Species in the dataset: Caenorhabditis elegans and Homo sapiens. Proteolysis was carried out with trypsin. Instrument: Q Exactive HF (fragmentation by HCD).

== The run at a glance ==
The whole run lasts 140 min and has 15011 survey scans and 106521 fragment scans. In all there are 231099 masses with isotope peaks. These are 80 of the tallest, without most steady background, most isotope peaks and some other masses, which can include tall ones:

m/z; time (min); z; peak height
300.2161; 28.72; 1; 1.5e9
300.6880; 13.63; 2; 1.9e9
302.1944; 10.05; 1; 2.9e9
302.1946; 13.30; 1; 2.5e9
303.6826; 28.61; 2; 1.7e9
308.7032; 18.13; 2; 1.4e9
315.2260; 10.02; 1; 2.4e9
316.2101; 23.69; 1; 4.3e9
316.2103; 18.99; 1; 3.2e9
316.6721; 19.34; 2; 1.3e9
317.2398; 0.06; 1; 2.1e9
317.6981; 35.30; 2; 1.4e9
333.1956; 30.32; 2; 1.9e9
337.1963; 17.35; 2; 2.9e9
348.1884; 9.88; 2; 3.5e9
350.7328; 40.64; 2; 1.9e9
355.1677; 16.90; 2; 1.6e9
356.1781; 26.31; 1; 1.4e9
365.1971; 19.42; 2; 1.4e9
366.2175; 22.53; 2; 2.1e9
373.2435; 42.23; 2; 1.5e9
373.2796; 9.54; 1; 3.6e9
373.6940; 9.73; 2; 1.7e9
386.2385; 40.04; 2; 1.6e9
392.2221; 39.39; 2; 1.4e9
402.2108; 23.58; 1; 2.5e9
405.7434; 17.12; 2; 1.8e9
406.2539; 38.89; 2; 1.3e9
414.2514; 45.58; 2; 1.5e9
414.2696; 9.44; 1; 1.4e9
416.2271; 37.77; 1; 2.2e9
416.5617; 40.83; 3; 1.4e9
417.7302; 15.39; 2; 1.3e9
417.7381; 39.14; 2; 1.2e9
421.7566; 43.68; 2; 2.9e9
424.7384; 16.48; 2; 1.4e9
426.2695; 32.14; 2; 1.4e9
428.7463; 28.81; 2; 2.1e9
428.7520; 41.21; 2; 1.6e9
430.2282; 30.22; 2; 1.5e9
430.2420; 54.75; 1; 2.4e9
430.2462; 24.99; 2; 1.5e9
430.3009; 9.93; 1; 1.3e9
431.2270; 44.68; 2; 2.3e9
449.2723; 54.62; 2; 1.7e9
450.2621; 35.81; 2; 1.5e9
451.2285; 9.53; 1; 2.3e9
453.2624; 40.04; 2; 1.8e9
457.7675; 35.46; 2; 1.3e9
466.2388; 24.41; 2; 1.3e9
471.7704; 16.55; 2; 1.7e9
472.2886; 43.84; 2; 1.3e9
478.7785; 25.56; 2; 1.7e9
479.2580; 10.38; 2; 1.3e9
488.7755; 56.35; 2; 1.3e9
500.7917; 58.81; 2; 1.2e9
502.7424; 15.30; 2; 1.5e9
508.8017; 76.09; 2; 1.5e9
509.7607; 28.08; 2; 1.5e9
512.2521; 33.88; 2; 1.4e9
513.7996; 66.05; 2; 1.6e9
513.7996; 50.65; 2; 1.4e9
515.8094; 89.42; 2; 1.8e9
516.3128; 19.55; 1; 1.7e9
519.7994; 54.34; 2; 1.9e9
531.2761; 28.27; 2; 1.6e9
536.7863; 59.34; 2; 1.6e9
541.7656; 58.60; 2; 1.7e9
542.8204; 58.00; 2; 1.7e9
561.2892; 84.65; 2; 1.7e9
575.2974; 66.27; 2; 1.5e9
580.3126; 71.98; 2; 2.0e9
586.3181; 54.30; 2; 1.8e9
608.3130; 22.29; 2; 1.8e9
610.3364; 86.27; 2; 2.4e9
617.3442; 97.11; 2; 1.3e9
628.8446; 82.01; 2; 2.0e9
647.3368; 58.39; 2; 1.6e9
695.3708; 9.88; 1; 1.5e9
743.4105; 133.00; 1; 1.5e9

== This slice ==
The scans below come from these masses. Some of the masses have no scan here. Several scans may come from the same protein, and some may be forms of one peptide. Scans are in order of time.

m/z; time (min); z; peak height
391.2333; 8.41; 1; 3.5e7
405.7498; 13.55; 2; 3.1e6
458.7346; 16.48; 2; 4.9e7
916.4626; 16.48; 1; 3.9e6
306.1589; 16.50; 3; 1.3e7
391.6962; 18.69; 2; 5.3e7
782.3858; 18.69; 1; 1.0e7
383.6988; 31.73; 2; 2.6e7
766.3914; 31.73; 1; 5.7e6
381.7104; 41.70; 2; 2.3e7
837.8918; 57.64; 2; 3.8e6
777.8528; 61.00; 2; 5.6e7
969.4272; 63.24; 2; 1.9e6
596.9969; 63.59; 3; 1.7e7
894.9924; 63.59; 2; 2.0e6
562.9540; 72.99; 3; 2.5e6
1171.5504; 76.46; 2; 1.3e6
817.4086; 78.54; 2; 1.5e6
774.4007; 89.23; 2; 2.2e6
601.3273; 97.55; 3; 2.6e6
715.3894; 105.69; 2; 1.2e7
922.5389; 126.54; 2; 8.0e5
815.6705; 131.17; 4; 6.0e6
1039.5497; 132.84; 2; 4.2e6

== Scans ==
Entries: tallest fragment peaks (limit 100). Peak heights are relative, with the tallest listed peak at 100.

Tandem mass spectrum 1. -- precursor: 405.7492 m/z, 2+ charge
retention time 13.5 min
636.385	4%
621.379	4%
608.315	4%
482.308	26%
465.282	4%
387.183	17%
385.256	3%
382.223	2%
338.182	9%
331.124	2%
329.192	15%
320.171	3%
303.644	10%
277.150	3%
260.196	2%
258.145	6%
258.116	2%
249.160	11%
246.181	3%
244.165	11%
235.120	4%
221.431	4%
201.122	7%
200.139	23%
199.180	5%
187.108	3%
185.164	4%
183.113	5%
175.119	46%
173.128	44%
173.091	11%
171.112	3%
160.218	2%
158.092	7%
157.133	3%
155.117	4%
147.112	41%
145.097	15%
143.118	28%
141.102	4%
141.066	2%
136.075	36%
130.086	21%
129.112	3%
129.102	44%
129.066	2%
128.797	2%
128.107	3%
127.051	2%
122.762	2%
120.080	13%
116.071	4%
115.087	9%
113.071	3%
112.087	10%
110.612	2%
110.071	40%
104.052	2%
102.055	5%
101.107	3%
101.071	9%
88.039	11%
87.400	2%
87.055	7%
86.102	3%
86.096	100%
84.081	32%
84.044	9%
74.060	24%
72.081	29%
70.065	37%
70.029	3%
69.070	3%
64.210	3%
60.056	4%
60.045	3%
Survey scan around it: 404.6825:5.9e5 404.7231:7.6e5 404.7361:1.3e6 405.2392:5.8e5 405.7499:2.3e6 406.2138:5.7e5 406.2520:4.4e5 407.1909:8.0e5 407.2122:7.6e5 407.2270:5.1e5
Call: TARPPLR (prob. 40%); anything else (prob. 60%)
Fragment annotation: 70.07 imm(P), 74.06 a1, 86.10 imm(L/I), 112.09 imm(R-17), 129.11 imm(R), 145.10 a2, 158.09 y1-17, 173.09 b2, 175.12 y1, 329.19 b3, 385.26 y3, 465.28 y4-17, 482.31 y4, 621.38 y5-17, 636.39 b6

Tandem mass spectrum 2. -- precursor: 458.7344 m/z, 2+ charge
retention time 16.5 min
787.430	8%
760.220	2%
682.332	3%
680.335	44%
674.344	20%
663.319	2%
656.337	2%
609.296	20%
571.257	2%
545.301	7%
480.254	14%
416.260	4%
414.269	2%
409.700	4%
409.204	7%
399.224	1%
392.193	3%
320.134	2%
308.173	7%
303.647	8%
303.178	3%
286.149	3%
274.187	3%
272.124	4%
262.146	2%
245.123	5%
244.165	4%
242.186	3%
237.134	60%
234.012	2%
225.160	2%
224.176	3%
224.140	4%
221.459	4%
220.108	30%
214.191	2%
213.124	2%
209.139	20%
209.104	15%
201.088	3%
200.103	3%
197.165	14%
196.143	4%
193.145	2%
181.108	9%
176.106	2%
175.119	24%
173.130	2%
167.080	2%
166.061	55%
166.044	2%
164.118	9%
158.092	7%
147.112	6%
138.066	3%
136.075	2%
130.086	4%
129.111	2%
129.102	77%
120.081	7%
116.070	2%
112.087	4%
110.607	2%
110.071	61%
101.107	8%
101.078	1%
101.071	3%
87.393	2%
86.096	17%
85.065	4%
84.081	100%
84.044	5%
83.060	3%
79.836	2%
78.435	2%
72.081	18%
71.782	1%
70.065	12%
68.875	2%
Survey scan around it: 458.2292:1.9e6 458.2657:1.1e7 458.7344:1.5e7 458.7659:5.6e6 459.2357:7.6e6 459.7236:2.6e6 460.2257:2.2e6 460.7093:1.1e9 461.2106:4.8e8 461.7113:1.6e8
Call: VHAEAFSR (prob. 99%)
From: Outer mitochondrial transmembrane helix translocase (ATAD1, Q8NBU5, Homo sapiens)
Fragment annotation: 72.08 imm(V), 84.04 imm(E-18), 110.07 imm(H), 112.09 imm(R-17), 120.08 imm(F), 158.09 y1-17, 175.12 y1, 209.14 a2, 237.13 b2, 245.12 y2-17, 262.15 y2, 272.12 int(AEA), 308.17 b3, 392.19 y3-17, 409.20 y7^2, 480.25 y4, 609.30 y5, 663.32 y6-17, 680.34 y6

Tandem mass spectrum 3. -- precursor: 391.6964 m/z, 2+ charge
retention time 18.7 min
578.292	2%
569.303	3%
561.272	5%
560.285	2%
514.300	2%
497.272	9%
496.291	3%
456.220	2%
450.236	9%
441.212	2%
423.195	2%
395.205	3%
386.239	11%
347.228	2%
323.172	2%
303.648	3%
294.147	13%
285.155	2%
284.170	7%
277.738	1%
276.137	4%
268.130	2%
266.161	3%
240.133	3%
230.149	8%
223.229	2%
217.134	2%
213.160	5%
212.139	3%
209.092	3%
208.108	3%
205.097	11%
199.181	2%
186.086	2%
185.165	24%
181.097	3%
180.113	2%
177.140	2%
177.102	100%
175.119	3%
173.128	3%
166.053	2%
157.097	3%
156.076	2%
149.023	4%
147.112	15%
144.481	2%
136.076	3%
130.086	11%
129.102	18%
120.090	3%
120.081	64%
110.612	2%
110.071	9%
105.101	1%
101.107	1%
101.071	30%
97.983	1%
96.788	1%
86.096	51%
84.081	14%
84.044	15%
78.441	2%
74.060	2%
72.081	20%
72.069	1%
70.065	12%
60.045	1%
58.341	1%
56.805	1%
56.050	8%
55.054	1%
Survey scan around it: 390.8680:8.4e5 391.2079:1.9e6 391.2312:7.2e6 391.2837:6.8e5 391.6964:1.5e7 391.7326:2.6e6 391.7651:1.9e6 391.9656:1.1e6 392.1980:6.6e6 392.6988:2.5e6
Call: GFQGVM[Oxidation]K (prob. 95%)
From: Large ribosomal subunit protein uL3m (MRPL3, P09001, Homo sapiens)
Fragment annotation: 72.08 imm(V), 84.04 imm(Q-17), 84.08 imm(K-17), 101.07 imm(Q), 101.11 imm(K), 120.08 imm(F), 129.10 y1-18, 130.09 y1-17, 147.11 y1, 157.10 int(GV), 177.10 a2, 186.09 int(QG), 205.10 b2, 230.15 y2-64, 276.14 y2-18, 285.16 int(QGV), 294.15 y2, 386.24 y4-64, 450.24 y4, 514.30 y5-64, 561.27 y5-17, 578.29 y5

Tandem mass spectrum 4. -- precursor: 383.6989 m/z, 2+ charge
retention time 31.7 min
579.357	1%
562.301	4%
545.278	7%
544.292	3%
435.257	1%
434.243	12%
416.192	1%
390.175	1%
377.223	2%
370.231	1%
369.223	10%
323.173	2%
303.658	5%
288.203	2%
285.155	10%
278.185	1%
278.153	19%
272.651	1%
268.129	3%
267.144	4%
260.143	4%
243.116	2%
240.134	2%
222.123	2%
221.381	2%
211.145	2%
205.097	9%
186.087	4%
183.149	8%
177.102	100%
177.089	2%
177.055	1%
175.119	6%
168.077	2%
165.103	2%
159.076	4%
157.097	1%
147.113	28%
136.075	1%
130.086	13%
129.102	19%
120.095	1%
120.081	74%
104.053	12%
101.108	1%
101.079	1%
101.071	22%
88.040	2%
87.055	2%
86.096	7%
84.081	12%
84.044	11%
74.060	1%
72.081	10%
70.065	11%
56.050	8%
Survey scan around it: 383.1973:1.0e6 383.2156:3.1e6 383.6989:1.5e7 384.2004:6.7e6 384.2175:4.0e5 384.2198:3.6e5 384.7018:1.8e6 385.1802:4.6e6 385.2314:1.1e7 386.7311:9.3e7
Compared with scan 3, this peptide measures about 16.00 Da lighter. Recurring here: scan 3's b2 and y1. Shifted by that mass: that scan's y2 to 278.15, y4 to 434.24, y5 to 562.30.
Call: GFQGVMK (prob. 99%)
From: Large ribosomal subunit protein uL3m (MRPL3, P09001, Homo sapiens)
Fragment annotation: 72.08 imm(V), 84.04 imm(Q-17), 84.08 imm(K-17), 101.07 imm(Q), 101.11 imm(K), 104.05 imm(M), 120.08 imm(F), 129.10 y1-18, 130.09 y1-17, 147.11 y1, 157.10 int(GV), 177.10 a2, 186.09 int(QG), 205.10 b2, 260.14 y2-18, 278.15 y2, 285.16 int(QGV), 377.22 y3, 390.18 b4, 434.24 y4, 545.28 y5-17, 562.30 y5

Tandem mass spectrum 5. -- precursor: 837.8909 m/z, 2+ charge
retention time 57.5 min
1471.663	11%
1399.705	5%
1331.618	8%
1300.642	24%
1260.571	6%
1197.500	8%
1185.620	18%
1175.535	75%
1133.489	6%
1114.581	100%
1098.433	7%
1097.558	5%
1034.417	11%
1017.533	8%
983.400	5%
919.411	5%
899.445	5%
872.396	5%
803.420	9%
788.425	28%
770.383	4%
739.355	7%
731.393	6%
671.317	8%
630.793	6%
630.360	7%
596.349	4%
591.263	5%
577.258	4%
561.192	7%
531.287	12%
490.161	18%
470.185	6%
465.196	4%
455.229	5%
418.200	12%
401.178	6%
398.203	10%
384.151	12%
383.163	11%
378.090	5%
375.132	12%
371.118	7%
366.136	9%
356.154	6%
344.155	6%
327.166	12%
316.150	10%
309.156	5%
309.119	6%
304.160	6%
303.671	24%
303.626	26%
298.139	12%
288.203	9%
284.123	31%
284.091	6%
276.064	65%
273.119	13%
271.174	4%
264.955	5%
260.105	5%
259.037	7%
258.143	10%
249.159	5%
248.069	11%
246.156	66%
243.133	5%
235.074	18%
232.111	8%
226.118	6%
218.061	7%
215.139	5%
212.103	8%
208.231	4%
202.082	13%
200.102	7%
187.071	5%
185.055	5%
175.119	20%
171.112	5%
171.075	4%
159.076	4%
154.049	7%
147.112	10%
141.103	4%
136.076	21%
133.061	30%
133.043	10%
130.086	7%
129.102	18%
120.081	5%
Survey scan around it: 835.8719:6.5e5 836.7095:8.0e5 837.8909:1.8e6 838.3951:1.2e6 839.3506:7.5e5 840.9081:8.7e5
Call: DC[Carbamidomethyl]VDAPTQGTVLGDAR (prob. 99%)
From: Large neutral amino acids transporter small subunit 3 (SLC43A1, O75387, Homo sapiens)
Fragment annotation: 133.04 imm(C(cam)), 175.12 y1, 246.16 y2, 248.07 a2, 258.14 int(GTV), 276.06 b2, 284.12 int(DAP), 309.16 int(PTQ-18), 327.17 int(PTQ), 344.16 y3-17, 375.13 b3, 398.20 int(APTQ), 401.18 y4-17, 418.20 y4, 490.16 b4, 531.29 y5, 561.19 b5, 630.36 y6, 731.39 y7, 788.43 y8, 899.45 y9-17, 1017.53 y10, 1097.56 y11-17, 1114.58 y11, 1185.62 y12, 1300.64 y13, 1399.71 y14

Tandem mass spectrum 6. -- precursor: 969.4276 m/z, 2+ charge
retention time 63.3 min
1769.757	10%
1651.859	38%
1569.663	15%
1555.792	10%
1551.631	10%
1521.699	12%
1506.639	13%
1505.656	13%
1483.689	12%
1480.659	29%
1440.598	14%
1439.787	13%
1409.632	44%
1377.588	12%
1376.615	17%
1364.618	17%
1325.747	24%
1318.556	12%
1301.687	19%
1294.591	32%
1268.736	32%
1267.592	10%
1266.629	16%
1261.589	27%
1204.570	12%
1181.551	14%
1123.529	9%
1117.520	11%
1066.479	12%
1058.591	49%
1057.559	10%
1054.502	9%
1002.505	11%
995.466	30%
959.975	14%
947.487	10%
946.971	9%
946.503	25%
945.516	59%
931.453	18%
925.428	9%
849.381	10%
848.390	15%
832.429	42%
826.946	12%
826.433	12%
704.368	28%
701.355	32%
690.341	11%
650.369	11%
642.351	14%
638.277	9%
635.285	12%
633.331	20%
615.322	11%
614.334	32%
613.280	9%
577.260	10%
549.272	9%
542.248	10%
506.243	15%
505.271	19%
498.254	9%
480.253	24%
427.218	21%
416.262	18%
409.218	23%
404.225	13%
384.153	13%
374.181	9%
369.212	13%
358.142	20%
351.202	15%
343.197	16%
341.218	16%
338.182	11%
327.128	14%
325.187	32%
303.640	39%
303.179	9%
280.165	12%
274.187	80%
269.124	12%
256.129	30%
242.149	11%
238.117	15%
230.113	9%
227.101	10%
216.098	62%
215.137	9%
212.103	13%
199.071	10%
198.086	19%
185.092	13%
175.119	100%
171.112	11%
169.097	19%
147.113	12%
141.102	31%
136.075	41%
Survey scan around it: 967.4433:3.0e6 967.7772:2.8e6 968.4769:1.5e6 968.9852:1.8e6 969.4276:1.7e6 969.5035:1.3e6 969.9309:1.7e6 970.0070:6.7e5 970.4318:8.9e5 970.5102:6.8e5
Call: APSLEDGSDAFM[Oxidation]SPQDVR (prob. 99%)
From: Large neutral amino acids transporter small subunit 3 (SLC43A1, O75387, Homo sapiens)
Fragment annotation: 141.10 a2, 169.10 b2, 175.12 y1, 238.12 b3-18, 256.13 b3, 274.19 y2, 341.22 a4, 351.20 b4-18, 369.21 b4, 427.22 int(PSLE), 498.25 b5, 542.25 int(PSLED), 613.28 b6, 701.36 y6, 848.39 y7, 995.47 y8, 1117.52 y10-64, 1440.60 y13, 1551.63 y14-18, 1769.76 y16

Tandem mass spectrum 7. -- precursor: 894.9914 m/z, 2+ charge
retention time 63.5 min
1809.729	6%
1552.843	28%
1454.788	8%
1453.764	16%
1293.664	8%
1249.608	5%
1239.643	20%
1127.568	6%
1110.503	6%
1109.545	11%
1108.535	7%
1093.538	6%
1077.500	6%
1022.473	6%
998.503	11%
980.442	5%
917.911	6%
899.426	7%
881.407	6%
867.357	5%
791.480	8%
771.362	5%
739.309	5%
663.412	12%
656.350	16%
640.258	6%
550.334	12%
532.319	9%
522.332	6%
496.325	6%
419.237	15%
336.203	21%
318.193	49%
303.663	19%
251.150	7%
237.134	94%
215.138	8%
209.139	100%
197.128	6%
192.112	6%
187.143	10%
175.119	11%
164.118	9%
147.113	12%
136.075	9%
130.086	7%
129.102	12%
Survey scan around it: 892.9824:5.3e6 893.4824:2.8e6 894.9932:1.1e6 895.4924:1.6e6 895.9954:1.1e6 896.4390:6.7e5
Call: HVVTLLQVQDC[Carbamidomethyl]HVLK (prob. 99%)
From: Large ribosomal subunit protein uL3m (MRPL3, P09001, Homo sapiens)
Fragment annotation: 129.10 y1-18, 130.09 y1-17, 147.11 y1, 187.14 int(TL-28), 197.13 int(TL-18), 209.14 a2, 215.14 int(TL), 237.13 b2, 318.19 b3-18, 336.20 b3, 419.24 b4-18, 496.33 y4, 532.32 b5-18, 550.33 b5, 656.35 y5, 663.41 b6, 791.48 b7, 899.43 y7, 998.50 y8, 1108.54 y9-18, 1109.55 y9-17, 1239.64 y10, 1293.66 b11, 1453.76 y12, 1552.84 y13

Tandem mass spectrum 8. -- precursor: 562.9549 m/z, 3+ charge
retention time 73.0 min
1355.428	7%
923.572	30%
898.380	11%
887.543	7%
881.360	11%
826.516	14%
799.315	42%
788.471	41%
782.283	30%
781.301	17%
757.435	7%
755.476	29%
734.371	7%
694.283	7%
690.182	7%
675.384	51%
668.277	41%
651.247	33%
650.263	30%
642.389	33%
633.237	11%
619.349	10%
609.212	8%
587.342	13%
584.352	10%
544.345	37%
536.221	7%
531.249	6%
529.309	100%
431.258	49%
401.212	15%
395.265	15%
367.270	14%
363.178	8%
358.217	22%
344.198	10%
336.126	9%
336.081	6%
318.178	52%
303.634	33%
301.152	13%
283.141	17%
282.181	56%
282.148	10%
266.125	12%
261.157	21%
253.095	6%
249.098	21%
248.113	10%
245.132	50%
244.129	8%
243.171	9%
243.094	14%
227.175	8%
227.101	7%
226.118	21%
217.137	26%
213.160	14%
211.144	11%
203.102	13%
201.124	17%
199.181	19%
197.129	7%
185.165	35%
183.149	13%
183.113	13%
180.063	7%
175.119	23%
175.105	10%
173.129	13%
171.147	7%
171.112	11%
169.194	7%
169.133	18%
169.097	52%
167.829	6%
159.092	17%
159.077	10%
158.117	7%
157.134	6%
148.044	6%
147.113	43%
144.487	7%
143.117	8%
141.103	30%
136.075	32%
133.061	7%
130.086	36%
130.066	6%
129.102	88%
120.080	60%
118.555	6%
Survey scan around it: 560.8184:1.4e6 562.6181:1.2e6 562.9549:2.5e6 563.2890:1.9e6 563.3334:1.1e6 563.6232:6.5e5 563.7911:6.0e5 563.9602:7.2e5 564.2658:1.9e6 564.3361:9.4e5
Call: QHSNSNMVIMLIGNK via the M+1 peak (prob. 90%)
From: Ras-related protein Rab-2A (RAB2A, P61019, Homo sapiens)
Fragment annotation: 129.10 y1-18, 130.09 y1-17, 147.11 y1, 244.13 y2-17, 248.11 b2-18, 249.10 b2-17, 261.16 y2, 266.13 b2, 301.15 y3-17, 318.18 y3, 336.13 b3-17, 344.20 int(MVI), 358.22 int(IML), 431.26 y4, 536.22 b5-18, 544.35 y5, 650.26 b6-18, 651.25 b6-17, 668.28 b6, 675.38 y6, 781.30 b7-18, 782.28 b7-17, 788.47 y7, 799.32 b7, 881.36 b8-17, 887.54 y8, 898.38 b8
Looks chimeric with: TTPALLPLSGR/2 at m/z 563.33, with 175.12 y1, 203.10 b2, 529.31 y5, 642.39 y6, 755.48 y7, 826.52 y8, 923.57 y9

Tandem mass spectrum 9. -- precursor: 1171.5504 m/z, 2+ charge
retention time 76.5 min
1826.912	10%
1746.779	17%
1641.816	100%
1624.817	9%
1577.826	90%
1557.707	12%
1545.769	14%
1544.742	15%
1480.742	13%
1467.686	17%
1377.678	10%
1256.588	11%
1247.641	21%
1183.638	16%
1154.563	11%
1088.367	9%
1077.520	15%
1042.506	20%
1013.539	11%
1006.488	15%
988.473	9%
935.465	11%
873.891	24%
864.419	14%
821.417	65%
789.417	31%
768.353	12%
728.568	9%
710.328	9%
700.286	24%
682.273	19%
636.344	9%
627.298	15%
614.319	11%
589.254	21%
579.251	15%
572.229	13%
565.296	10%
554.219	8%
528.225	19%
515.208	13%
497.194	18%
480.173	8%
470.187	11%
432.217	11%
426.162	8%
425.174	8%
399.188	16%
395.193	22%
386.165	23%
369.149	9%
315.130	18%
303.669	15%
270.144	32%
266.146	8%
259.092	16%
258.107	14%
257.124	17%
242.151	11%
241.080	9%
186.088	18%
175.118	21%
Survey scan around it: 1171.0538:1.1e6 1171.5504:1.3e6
Call: AGQEEGQPPAEGLAAASVVM[Oxidation]AADR via the M+1 peak (prob. 99%)
From: Testis-specific Y-encoded-like protein 1 (TSPYL1, Q9H0U9, Homo sapiens)
Fragment annotation: 175.12 y1, 186.09 int(GQ), 241.08 int(EE-18), 242.15 int(GLA), 257.12 b3, 258.11 int(QE), 259.09 int(EE), 266.15 int(PPA), 315.13 int(GQE), 386.17 b4, 395.19 int(PPAE), 432.22 y4, 497.19 b5-18, 515.21 b5, 554.22 b6-18, 565.30 int(PPAEGL), 572.23 b6, 579.25 y5, 614.32 y6-64, 682.27 b7-18, 700.29 b7, 789.42 y17-64^2, 821.42 y17^2, 864.42 y8, 935.47 y9, 988.47 y10-18, 1006.49 y10, 1013.54 y11-64, 1077.52 y11, 1183.64 y13-64, 1247.64 y13, 1577.83 y17-64, 1624.82 y17-17, 1641.82 y17, 1826.91 y19

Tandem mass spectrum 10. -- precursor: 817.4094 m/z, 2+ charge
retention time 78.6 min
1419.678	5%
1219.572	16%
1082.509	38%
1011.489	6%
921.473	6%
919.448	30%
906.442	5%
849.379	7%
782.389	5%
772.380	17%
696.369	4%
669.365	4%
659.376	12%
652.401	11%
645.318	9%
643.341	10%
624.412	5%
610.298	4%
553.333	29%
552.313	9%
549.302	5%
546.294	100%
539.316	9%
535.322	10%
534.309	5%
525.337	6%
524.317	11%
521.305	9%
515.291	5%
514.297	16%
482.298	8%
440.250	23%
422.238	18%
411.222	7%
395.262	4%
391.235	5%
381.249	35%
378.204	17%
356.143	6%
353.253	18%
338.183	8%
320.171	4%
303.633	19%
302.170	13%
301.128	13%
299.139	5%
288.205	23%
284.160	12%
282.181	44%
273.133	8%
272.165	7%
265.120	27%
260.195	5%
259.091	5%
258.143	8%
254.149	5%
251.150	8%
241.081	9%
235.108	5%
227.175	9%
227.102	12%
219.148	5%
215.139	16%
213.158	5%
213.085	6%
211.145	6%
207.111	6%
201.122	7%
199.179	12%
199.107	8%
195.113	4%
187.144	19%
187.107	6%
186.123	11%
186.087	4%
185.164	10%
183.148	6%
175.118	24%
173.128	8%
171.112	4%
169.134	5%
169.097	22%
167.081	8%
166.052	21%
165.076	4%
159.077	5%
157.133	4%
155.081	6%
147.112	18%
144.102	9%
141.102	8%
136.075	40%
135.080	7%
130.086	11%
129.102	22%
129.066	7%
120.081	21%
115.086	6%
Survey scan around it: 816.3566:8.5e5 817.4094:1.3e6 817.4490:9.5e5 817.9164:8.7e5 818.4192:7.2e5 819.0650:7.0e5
Call: TLSLHYFEEPELR (prob. 99%)
From: Cleavage and polyadenylation specificity factor subunit 1 (CPSF1, Q10570, Homo sapiens)
Fragment annotation: 120.08 imm(F), 136.08 imm(Y), 175.12 y1, 187.14 a2, 215.14 b2, 284.16 b3-18, 288.21 y2, 302.17 b3, 320.17 int(SLH-18), 338.18 int(SLH), 356.14 int(EEP), 514.30 y4, 524.32 a5, 534.31 b5-18, 552.31 b5, 643.34 y5, 772.38 y6, 919.45 y7, 1082.51 y8, 1219.57 y9, 1419.68 y11

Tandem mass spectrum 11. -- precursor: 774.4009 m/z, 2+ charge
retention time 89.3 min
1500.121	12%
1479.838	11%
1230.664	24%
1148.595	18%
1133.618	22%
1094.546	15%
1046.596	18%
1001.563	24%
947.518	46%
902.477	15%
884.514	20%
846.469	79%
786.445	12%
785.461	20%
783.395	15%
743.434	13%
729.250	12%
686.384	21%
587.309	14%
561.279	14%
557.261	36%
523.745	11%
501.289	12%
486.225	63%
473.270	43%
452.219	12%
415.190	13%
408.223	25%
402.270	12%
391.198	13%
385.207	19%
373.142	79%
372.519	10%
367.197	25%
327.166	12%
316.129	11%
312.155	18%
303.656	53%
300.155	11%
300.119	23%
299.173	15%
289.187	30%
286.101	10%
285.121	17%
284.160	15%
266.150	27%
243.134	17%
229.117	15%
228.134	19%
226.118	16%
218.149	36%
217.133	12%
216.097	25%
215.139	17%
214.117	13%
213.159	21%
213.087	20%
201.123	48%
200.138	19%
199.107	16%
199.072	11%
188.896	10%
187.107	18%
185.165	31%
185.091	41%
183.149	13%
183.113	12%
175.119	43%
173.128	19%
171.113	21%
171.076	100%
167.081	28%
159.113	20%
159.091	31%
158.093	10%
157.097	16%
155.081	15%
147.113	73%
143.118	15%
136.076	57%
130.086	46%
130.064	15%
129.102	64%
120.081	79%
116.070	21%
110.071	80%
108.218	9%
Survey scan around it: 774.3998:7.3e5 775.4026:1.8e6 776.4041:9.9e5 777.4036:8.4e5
Call: STEPSVTPDLLNFK (prob. 98%)
From: Myosin phosphatase Rho-interacting protein (MPRIP, Q6WCQ1, Homo sapiens)
Fragment annotation: 120.08 imm(F), 129.10 y1-18, 130.09 y1-17, 147.11 y1, 171.08 b2-18, 266.15 int(PSV-18), 284.16 int(PSV), 300.12 b3-18, 385.21 int(PSVT), 391.20 y3-17, 408.22 y3, 846.47 y7, 947.52 y8, 1133.62 y10, 1230.66 y11

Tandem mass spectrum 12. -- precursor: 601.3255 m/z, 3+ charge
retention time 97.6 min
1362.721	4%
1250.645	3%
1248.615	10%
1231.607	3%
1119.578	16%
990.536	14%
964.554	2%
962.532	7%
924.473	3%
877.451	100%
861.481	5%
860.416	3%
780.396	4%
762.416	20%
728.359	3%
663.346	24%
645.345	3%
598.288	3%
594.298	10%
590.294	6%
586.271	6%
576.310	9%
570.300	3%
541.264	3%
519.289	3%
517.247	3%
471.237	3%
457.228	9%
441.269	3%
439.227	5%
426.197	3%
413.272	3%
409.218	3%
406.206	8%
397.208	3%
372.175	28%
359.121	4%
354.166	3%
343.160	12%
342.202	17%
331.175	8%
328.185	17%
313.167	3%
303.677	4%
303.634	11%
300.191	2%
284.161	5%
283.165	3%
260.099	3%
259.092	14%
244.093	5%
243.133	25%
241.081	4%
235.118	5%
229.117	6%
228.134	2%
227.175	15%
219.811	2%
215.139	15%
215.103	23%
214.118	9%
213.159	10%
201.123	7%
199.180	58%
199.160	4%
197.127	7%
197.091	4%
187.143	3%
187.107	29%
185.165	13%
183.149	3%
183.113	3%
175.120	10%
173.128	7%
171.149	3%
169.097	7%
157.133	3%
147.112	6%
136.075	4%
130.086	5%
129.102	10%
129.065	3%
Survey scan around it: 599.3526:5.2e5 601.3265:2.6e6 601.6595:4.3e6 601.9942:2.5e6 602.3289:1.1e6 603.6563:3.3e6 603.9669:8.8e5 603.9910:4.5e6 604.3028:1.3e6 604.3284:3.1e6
Call: ILDVLEEIPK[Carboxymethyl]NAAYR (prob. 75%); anything else (prob. 25%)
From: NADH dehydrogenase [ubiquinone] 1 alpha subcomplex subunit 5 (NDUFA5, Q16718, Homo sapiens), if the peptide is right
Fragment annotation: 136.08 imm(Y), 175.12 y1, 199.18 a2, 227.18 b2, 328.19 int(LDV), 342.20 b3, 354.17 int(LEE-18), 372.18 int(LEE), 409.22 y3, 413.27 a4, 439.23 y7^2, 441.27 b4, 457.23 int(DVLE), 594.30 y5, 780.40 y6, 860.42 y7-17, 877.45 y7, 990.54 y8, 1119.58 y9, 1231.61 y10-17, 1248.62 y10

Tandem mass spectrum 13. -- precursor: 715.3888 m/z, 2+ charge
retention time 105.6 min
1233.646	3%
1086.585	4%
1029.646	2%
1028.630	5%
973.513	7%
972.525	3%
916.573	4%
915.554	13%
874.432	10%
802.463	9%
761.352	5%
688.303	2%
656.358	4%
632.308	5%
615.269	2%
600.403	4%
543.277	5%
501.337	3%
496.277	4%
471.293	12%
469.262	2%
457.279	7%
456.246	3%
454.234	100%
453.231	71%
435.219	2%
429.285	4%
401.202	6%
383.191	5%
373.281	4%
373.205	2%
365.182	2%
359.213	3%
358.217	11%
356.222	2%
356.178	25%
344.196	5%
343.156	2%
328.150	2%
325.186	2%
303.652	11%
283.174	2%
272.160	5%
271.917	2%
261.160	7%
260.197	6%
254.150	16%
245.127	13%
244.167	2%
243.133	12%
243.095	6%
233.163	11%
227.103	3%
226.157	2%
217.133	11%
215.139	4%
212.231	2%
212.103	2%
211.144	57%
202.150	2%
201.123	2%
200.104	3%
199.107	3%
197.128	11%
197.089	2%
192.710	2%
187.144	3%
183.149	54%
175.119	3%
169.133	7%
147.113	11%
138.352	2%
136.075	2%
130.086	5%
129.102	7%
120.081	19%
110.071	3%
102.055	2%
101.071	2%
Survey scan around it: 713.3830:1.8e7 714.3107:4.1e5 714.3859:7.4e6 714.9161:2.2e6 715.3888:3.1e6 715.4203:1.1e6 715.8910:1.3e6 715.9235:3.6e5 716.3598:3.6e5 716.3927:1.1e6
Call: VPFLVLEC[Carbamidomethyl]PN[Deamidated]LK (prob. 90%)
From: Oligosaccharyltransferase complex subunit OSTC (OSTC, Q9NRP0, Homo sapiens)
Fragment annotation: 102.06 imm(E), 120.08 imm(F), 129.10 y1-18, 130.09 y1-17, 147.11 y1, 169.13 a2, 197.13 b2, 260.20 y2, 344.20 b3, 429.29 a4, 457.28 b4, 632.31 y5, 761.35 y6, 874.43 y7, 973.51 y8, 1086.59 y9, 1233.65 y10

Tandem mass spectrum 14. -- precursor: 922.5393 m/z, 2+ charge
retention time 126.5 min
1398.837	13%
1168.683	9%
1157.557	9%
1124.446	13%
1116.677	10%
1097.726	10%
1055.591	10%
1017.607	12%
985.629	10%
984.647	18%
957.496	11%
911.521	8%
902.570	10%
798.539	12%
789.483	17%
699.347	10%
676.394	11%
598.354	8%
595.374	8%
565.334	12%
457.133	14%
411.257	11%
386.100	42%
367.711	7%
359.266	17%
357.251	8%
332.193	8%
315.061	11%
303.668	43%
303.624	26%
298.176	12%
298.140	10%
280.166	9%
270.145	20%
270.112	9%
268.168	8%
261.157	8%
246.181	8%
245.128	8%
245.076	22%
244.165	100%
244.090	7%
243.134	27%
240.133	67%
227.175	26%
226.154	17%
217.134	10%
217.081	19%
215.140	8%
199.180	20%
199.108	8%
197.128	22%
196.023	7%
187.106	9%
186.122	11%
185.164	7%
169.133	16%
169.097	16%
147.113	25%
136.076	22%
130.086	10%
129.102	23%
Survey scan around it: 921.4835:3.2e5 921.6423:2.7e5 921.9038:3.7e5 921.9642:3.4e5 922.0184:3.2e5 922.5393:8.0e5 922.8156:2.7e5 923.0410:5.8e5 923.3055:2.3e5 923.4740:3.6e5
Call: ILYTK[Carbamidomethyl]ILDVLEEIPK (prob. 70%); anything else (prob. 30%)
From: NADH dehydrogenase [ubiquinone] 1 alpha subcomplex subunit 5 (NDUFA5, Q16718, Homo sapiens), if the peptide is right
Fragment annotation: 129.10 y1-18, 130.09 y1-17, 136.08 imm(Y), 147.11 y1, 199.18 a2, 226.15 y2-18, 227.18 b2, 244.17 y2, 357.25 y3, 676.39 b5, 789.48 b6, 902.57 b7, 1017.61 b8, 1055.59 y9, 1116.68 b9, 1168.68 y10

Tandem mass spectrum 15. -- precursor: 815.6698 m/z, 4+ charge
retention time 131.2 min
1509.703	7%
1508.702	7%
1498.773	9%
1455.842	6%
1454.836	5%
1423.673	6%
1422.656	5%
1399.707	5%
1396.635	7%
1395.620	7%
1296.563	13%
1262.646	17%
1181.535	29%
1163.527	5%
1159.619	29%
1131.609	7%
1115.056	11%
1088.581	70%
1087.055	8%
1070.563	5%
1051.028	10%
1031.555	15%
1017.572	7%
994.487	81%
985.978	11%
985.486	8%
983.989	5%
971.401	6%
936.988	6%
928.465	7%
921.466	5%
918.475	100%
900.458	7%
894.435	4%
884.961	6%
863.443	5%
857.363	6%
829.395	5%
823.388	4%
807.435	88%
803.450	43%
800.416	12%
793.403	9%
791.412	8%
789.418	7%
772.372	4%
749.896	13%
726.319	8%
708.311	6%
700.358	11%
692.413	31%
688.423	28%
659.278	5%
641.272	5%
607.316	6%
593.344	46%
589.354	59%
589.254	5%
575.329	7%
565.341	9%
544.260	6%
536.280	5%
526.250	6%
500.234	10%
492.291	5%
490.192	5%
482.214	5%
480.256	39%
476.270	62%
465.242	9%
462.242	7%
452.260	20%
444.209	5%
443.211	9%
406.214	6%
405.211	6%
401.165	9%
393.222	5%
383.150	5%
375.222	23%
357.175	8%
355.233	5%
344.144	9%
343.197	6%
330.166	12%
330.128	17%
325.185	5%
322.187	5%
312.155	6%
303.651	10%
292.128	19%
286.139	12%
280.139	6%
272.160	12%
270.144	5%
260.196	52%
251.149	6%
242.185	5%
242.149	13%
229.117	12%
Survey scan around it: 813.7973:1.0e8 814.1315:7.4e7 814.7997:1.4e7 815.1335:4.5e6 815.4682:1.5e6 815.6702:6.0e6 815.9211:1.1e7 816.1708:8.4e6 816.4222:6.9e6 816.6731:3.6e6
Call: SIAAHLVDPLNMHVTWSDIAGLDDVITDLK (prob. 99%)
From: Outer mitochondrial transmembrane helix translocase (ATAD1, Q8NBU5, Homo sapiens)
Fragment annotation: 229.12 int(DI), 242.15 int(IAG), 242.19 y2-18, 251.15 int(HL), 260.20 y2, 272.16 b3, 280.14 int(AAH), 286.14 int(GLD), 312.16 int(VDP), 322.19 int(AHL), 325.19 b4-18, 330.13 int(DDV), 330.17 int(ITD), 343.20 b4, 344.14 int(LDD), 355.23 int(IAGL), 357.18 int(DIAG), 375.22 y3, 383.15 int(NMH), 393.22 y7-18^2, 401.17 int(GLDD), 443.21 int(LDDV), 452.26 a5, 462.24 b5-18, 465.24 int(HLVD), 476.27 y4, 480.26 b5, 482.21 int(NMHV), 490.19 int(TWSD), 536.28 y10-17^2, 565.34 a6, 575.33 b6-18, 589.35 y5, 593.34 b6, 688.42 y6, 692.41 b7, 700.36 b13^2, 749.90 b14^2, 789.42 b8-18, 791.41 b15-18^2, 800.42 b15^2, 803.45 y7, 807.44 b8, 900.46 y8-18, 918.48 y8, 928.47 b17-17^2, 985.49 b18-18^2, 985.98 b18-17^2, 994.49 b18^2, 1017.57 b10, 1031.56 y9, 1051.03 b19^2, 1070.56 y10-18, 1088.58 y10, 1115.06 b21^2, 1131.61 b11, 1159.62 y11, 1262.65 b12, 1399.71 b13, 1498.77 b14

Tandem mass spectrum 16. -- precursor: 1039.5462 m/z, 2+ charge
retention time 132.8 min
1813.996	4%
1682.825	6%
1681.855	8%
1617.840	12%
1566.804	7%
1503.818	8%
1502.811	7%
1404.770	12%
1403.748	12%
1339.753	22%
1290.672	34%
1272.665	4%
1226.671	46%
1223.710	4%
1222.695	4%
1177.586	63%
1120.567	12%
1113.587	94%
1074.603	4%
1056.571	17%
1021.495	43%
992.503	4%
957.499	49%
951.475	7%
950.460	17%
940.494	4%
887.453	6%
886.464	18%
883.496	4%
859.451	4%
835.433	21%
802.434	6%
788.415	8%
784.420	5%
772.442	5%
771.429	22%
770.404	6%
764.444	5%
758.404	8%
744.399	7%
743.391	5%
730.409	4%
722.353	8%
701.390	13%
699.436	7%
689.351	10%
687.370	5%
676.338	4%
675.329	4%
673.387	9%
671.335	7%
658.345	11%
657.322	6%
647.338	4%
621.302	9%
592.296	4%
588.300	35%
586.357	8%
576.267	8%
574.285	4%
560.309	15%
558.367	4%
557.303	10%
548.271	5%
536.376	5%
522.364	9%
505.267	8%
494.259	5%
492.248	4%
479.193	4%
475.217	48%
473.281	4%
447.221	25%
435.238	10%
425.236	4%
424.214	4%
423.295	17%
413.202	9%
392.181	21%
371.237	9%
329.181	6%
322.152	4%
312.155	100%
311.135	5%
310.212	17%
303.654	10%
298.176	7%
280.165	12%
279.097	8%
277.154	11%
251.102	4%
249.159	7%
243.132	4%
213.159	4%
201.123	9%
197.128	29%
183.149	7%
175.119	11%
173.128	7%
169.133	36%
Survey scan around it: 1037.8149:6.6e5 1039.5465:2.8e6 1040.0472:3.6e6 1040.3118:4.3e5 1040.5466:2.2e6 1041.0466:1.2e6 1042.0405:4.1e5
Call: VTPVDYLLGVADLTGELM[Oxidation]R (prob. 99%)
From: Translin-associated protein X (TSNAX, Q99598, Homo sapiens)
Fragment annotation: 173.13 a2, 175.12 y1, 201.12 b2, 280.17 b3-18, 298.18 b3, 312.16 int(PVD), 322.15 y2, 371.24 y3-64, 392.18 int(DYL), 413.20 int(TPVD), 435.24 y3, 475.22 int(PVDY), 494.26 b5-18, 505.27 int(DYLL), 557.30 y5-64, 588.30 int(PVDYL), 621.30 y5, 647.34 a6, 657.32 b6-18, 675.33 b6, 701.39 int(PVDYLL), 722.35 y6, 770.40 b7-18, 788.42 b7, 835.43 y7, 883.50 b8-18, 886.46 y8-64, 950.46 y8, 957.50 y9-64, 1021.50 y9, 1056.57 y10-64, 1113.59 y11-64, 1120.57 y10, 1177.59 y11, 1226.67 y12-64, 1272.67 y12-18, 1290.67 y12, 1339.75 y13-64, 1403.75 y13, 1502.81 y14-64, 1503.82 y14-64 isotope, 1566.80 y14, 1617.84 y15-64, 1681.86 y15

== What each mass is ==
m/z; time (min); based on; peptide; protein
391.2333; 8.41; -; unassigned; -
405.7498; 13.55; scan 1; TARPPLR (only a guess); -
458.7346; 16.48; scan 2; VHAEAFSR; ATAD1
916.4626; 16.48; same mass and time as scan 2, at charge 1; VHAEAFSR; ATAD1
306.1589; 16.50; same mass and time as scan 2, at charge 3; VHAEAFSR; ATAD1
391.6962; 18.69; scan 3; GFQGVM[Oxidation]K; MRPL3
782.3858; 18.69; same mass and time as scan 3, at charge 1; GFQGVM[Oxidation]K; MRPL3
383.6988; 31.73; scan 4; GFQGVMK; MRPL3
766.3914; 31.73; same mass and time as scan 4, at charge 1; GFQGVMK; MRPL3
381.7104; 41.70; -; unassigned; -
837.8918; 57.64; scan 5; DC[Carbamidomethyl]VDAPTQGTVLGDAR; SLC43A1
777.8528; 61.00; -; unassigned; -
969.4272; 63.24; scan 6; APSLEDGSDAFM[Oxidation]SPQDVR; SLC43A1
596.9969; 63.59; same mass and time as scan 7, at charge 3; HVVTLLQVQDC[Carbamidomethyl]HVLK; MRPL3
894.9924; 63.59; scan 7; HVVTLLQVQDC[Carbamidomethyl]HVLK; MRPL3
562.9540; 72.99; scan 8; QHSNSNMVIMLIGNK via the M+1 peak; RAB2A
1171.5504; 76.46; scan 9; AGQEEGQPPAEGLAAASVVM[Oxidation]AADR via the M+1 peak; TSPYL1
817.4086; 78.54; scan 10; TLSLHYFEEPELR; CPSF1
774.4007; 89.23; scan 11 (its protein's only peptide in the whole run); STEPSVTPDLLNFK; MPRIP (rests on one peptide)
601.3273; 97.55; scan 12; ILDVLEEIPK[Carboxymethyl]NAAYR (uncertain); NDUFA5, if the peptide is right
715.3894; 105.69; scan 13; VPFLVLEC[Carbamidomethyl]PN[Deamidated]LK; OSTC
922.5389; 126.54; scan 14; ILYTK[Carbamidomethyl]ILDVLEEIPK (uncertain); NDUFA5, if the peptide is right
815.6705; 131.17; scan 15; SIAAHLVDPLNMHVTWSDIAGLDDVITDLK; ATAD1
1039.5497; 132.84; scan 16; VTPVDYLLGVADLTGELM[Oxidation]R; TSNAX

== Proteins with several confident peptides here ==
- Scans 2 and 15: 2 peptides of Outer mitochondrial transmembrane helix translocase (ATAD1, Q8NBU5, Homo sapiens). These scans cover residues 2-9 and 75-104 of its 361 residues.
- Scans 3, 4 and 7: 2 peptides of Large ribosomal subunit protein uL3m (MRPL3, P09001, Homo sapiens). These scans cover residues 117-131 and 214-220 of its 348 residues.
- Scans 5 and 6: 2 peptides of Large neutral amino acids transporter small subunit 3 (SLC43A1, O75387, Homo sapiens). These scans cover residues 265-282 and 383-398 of its 559 residues.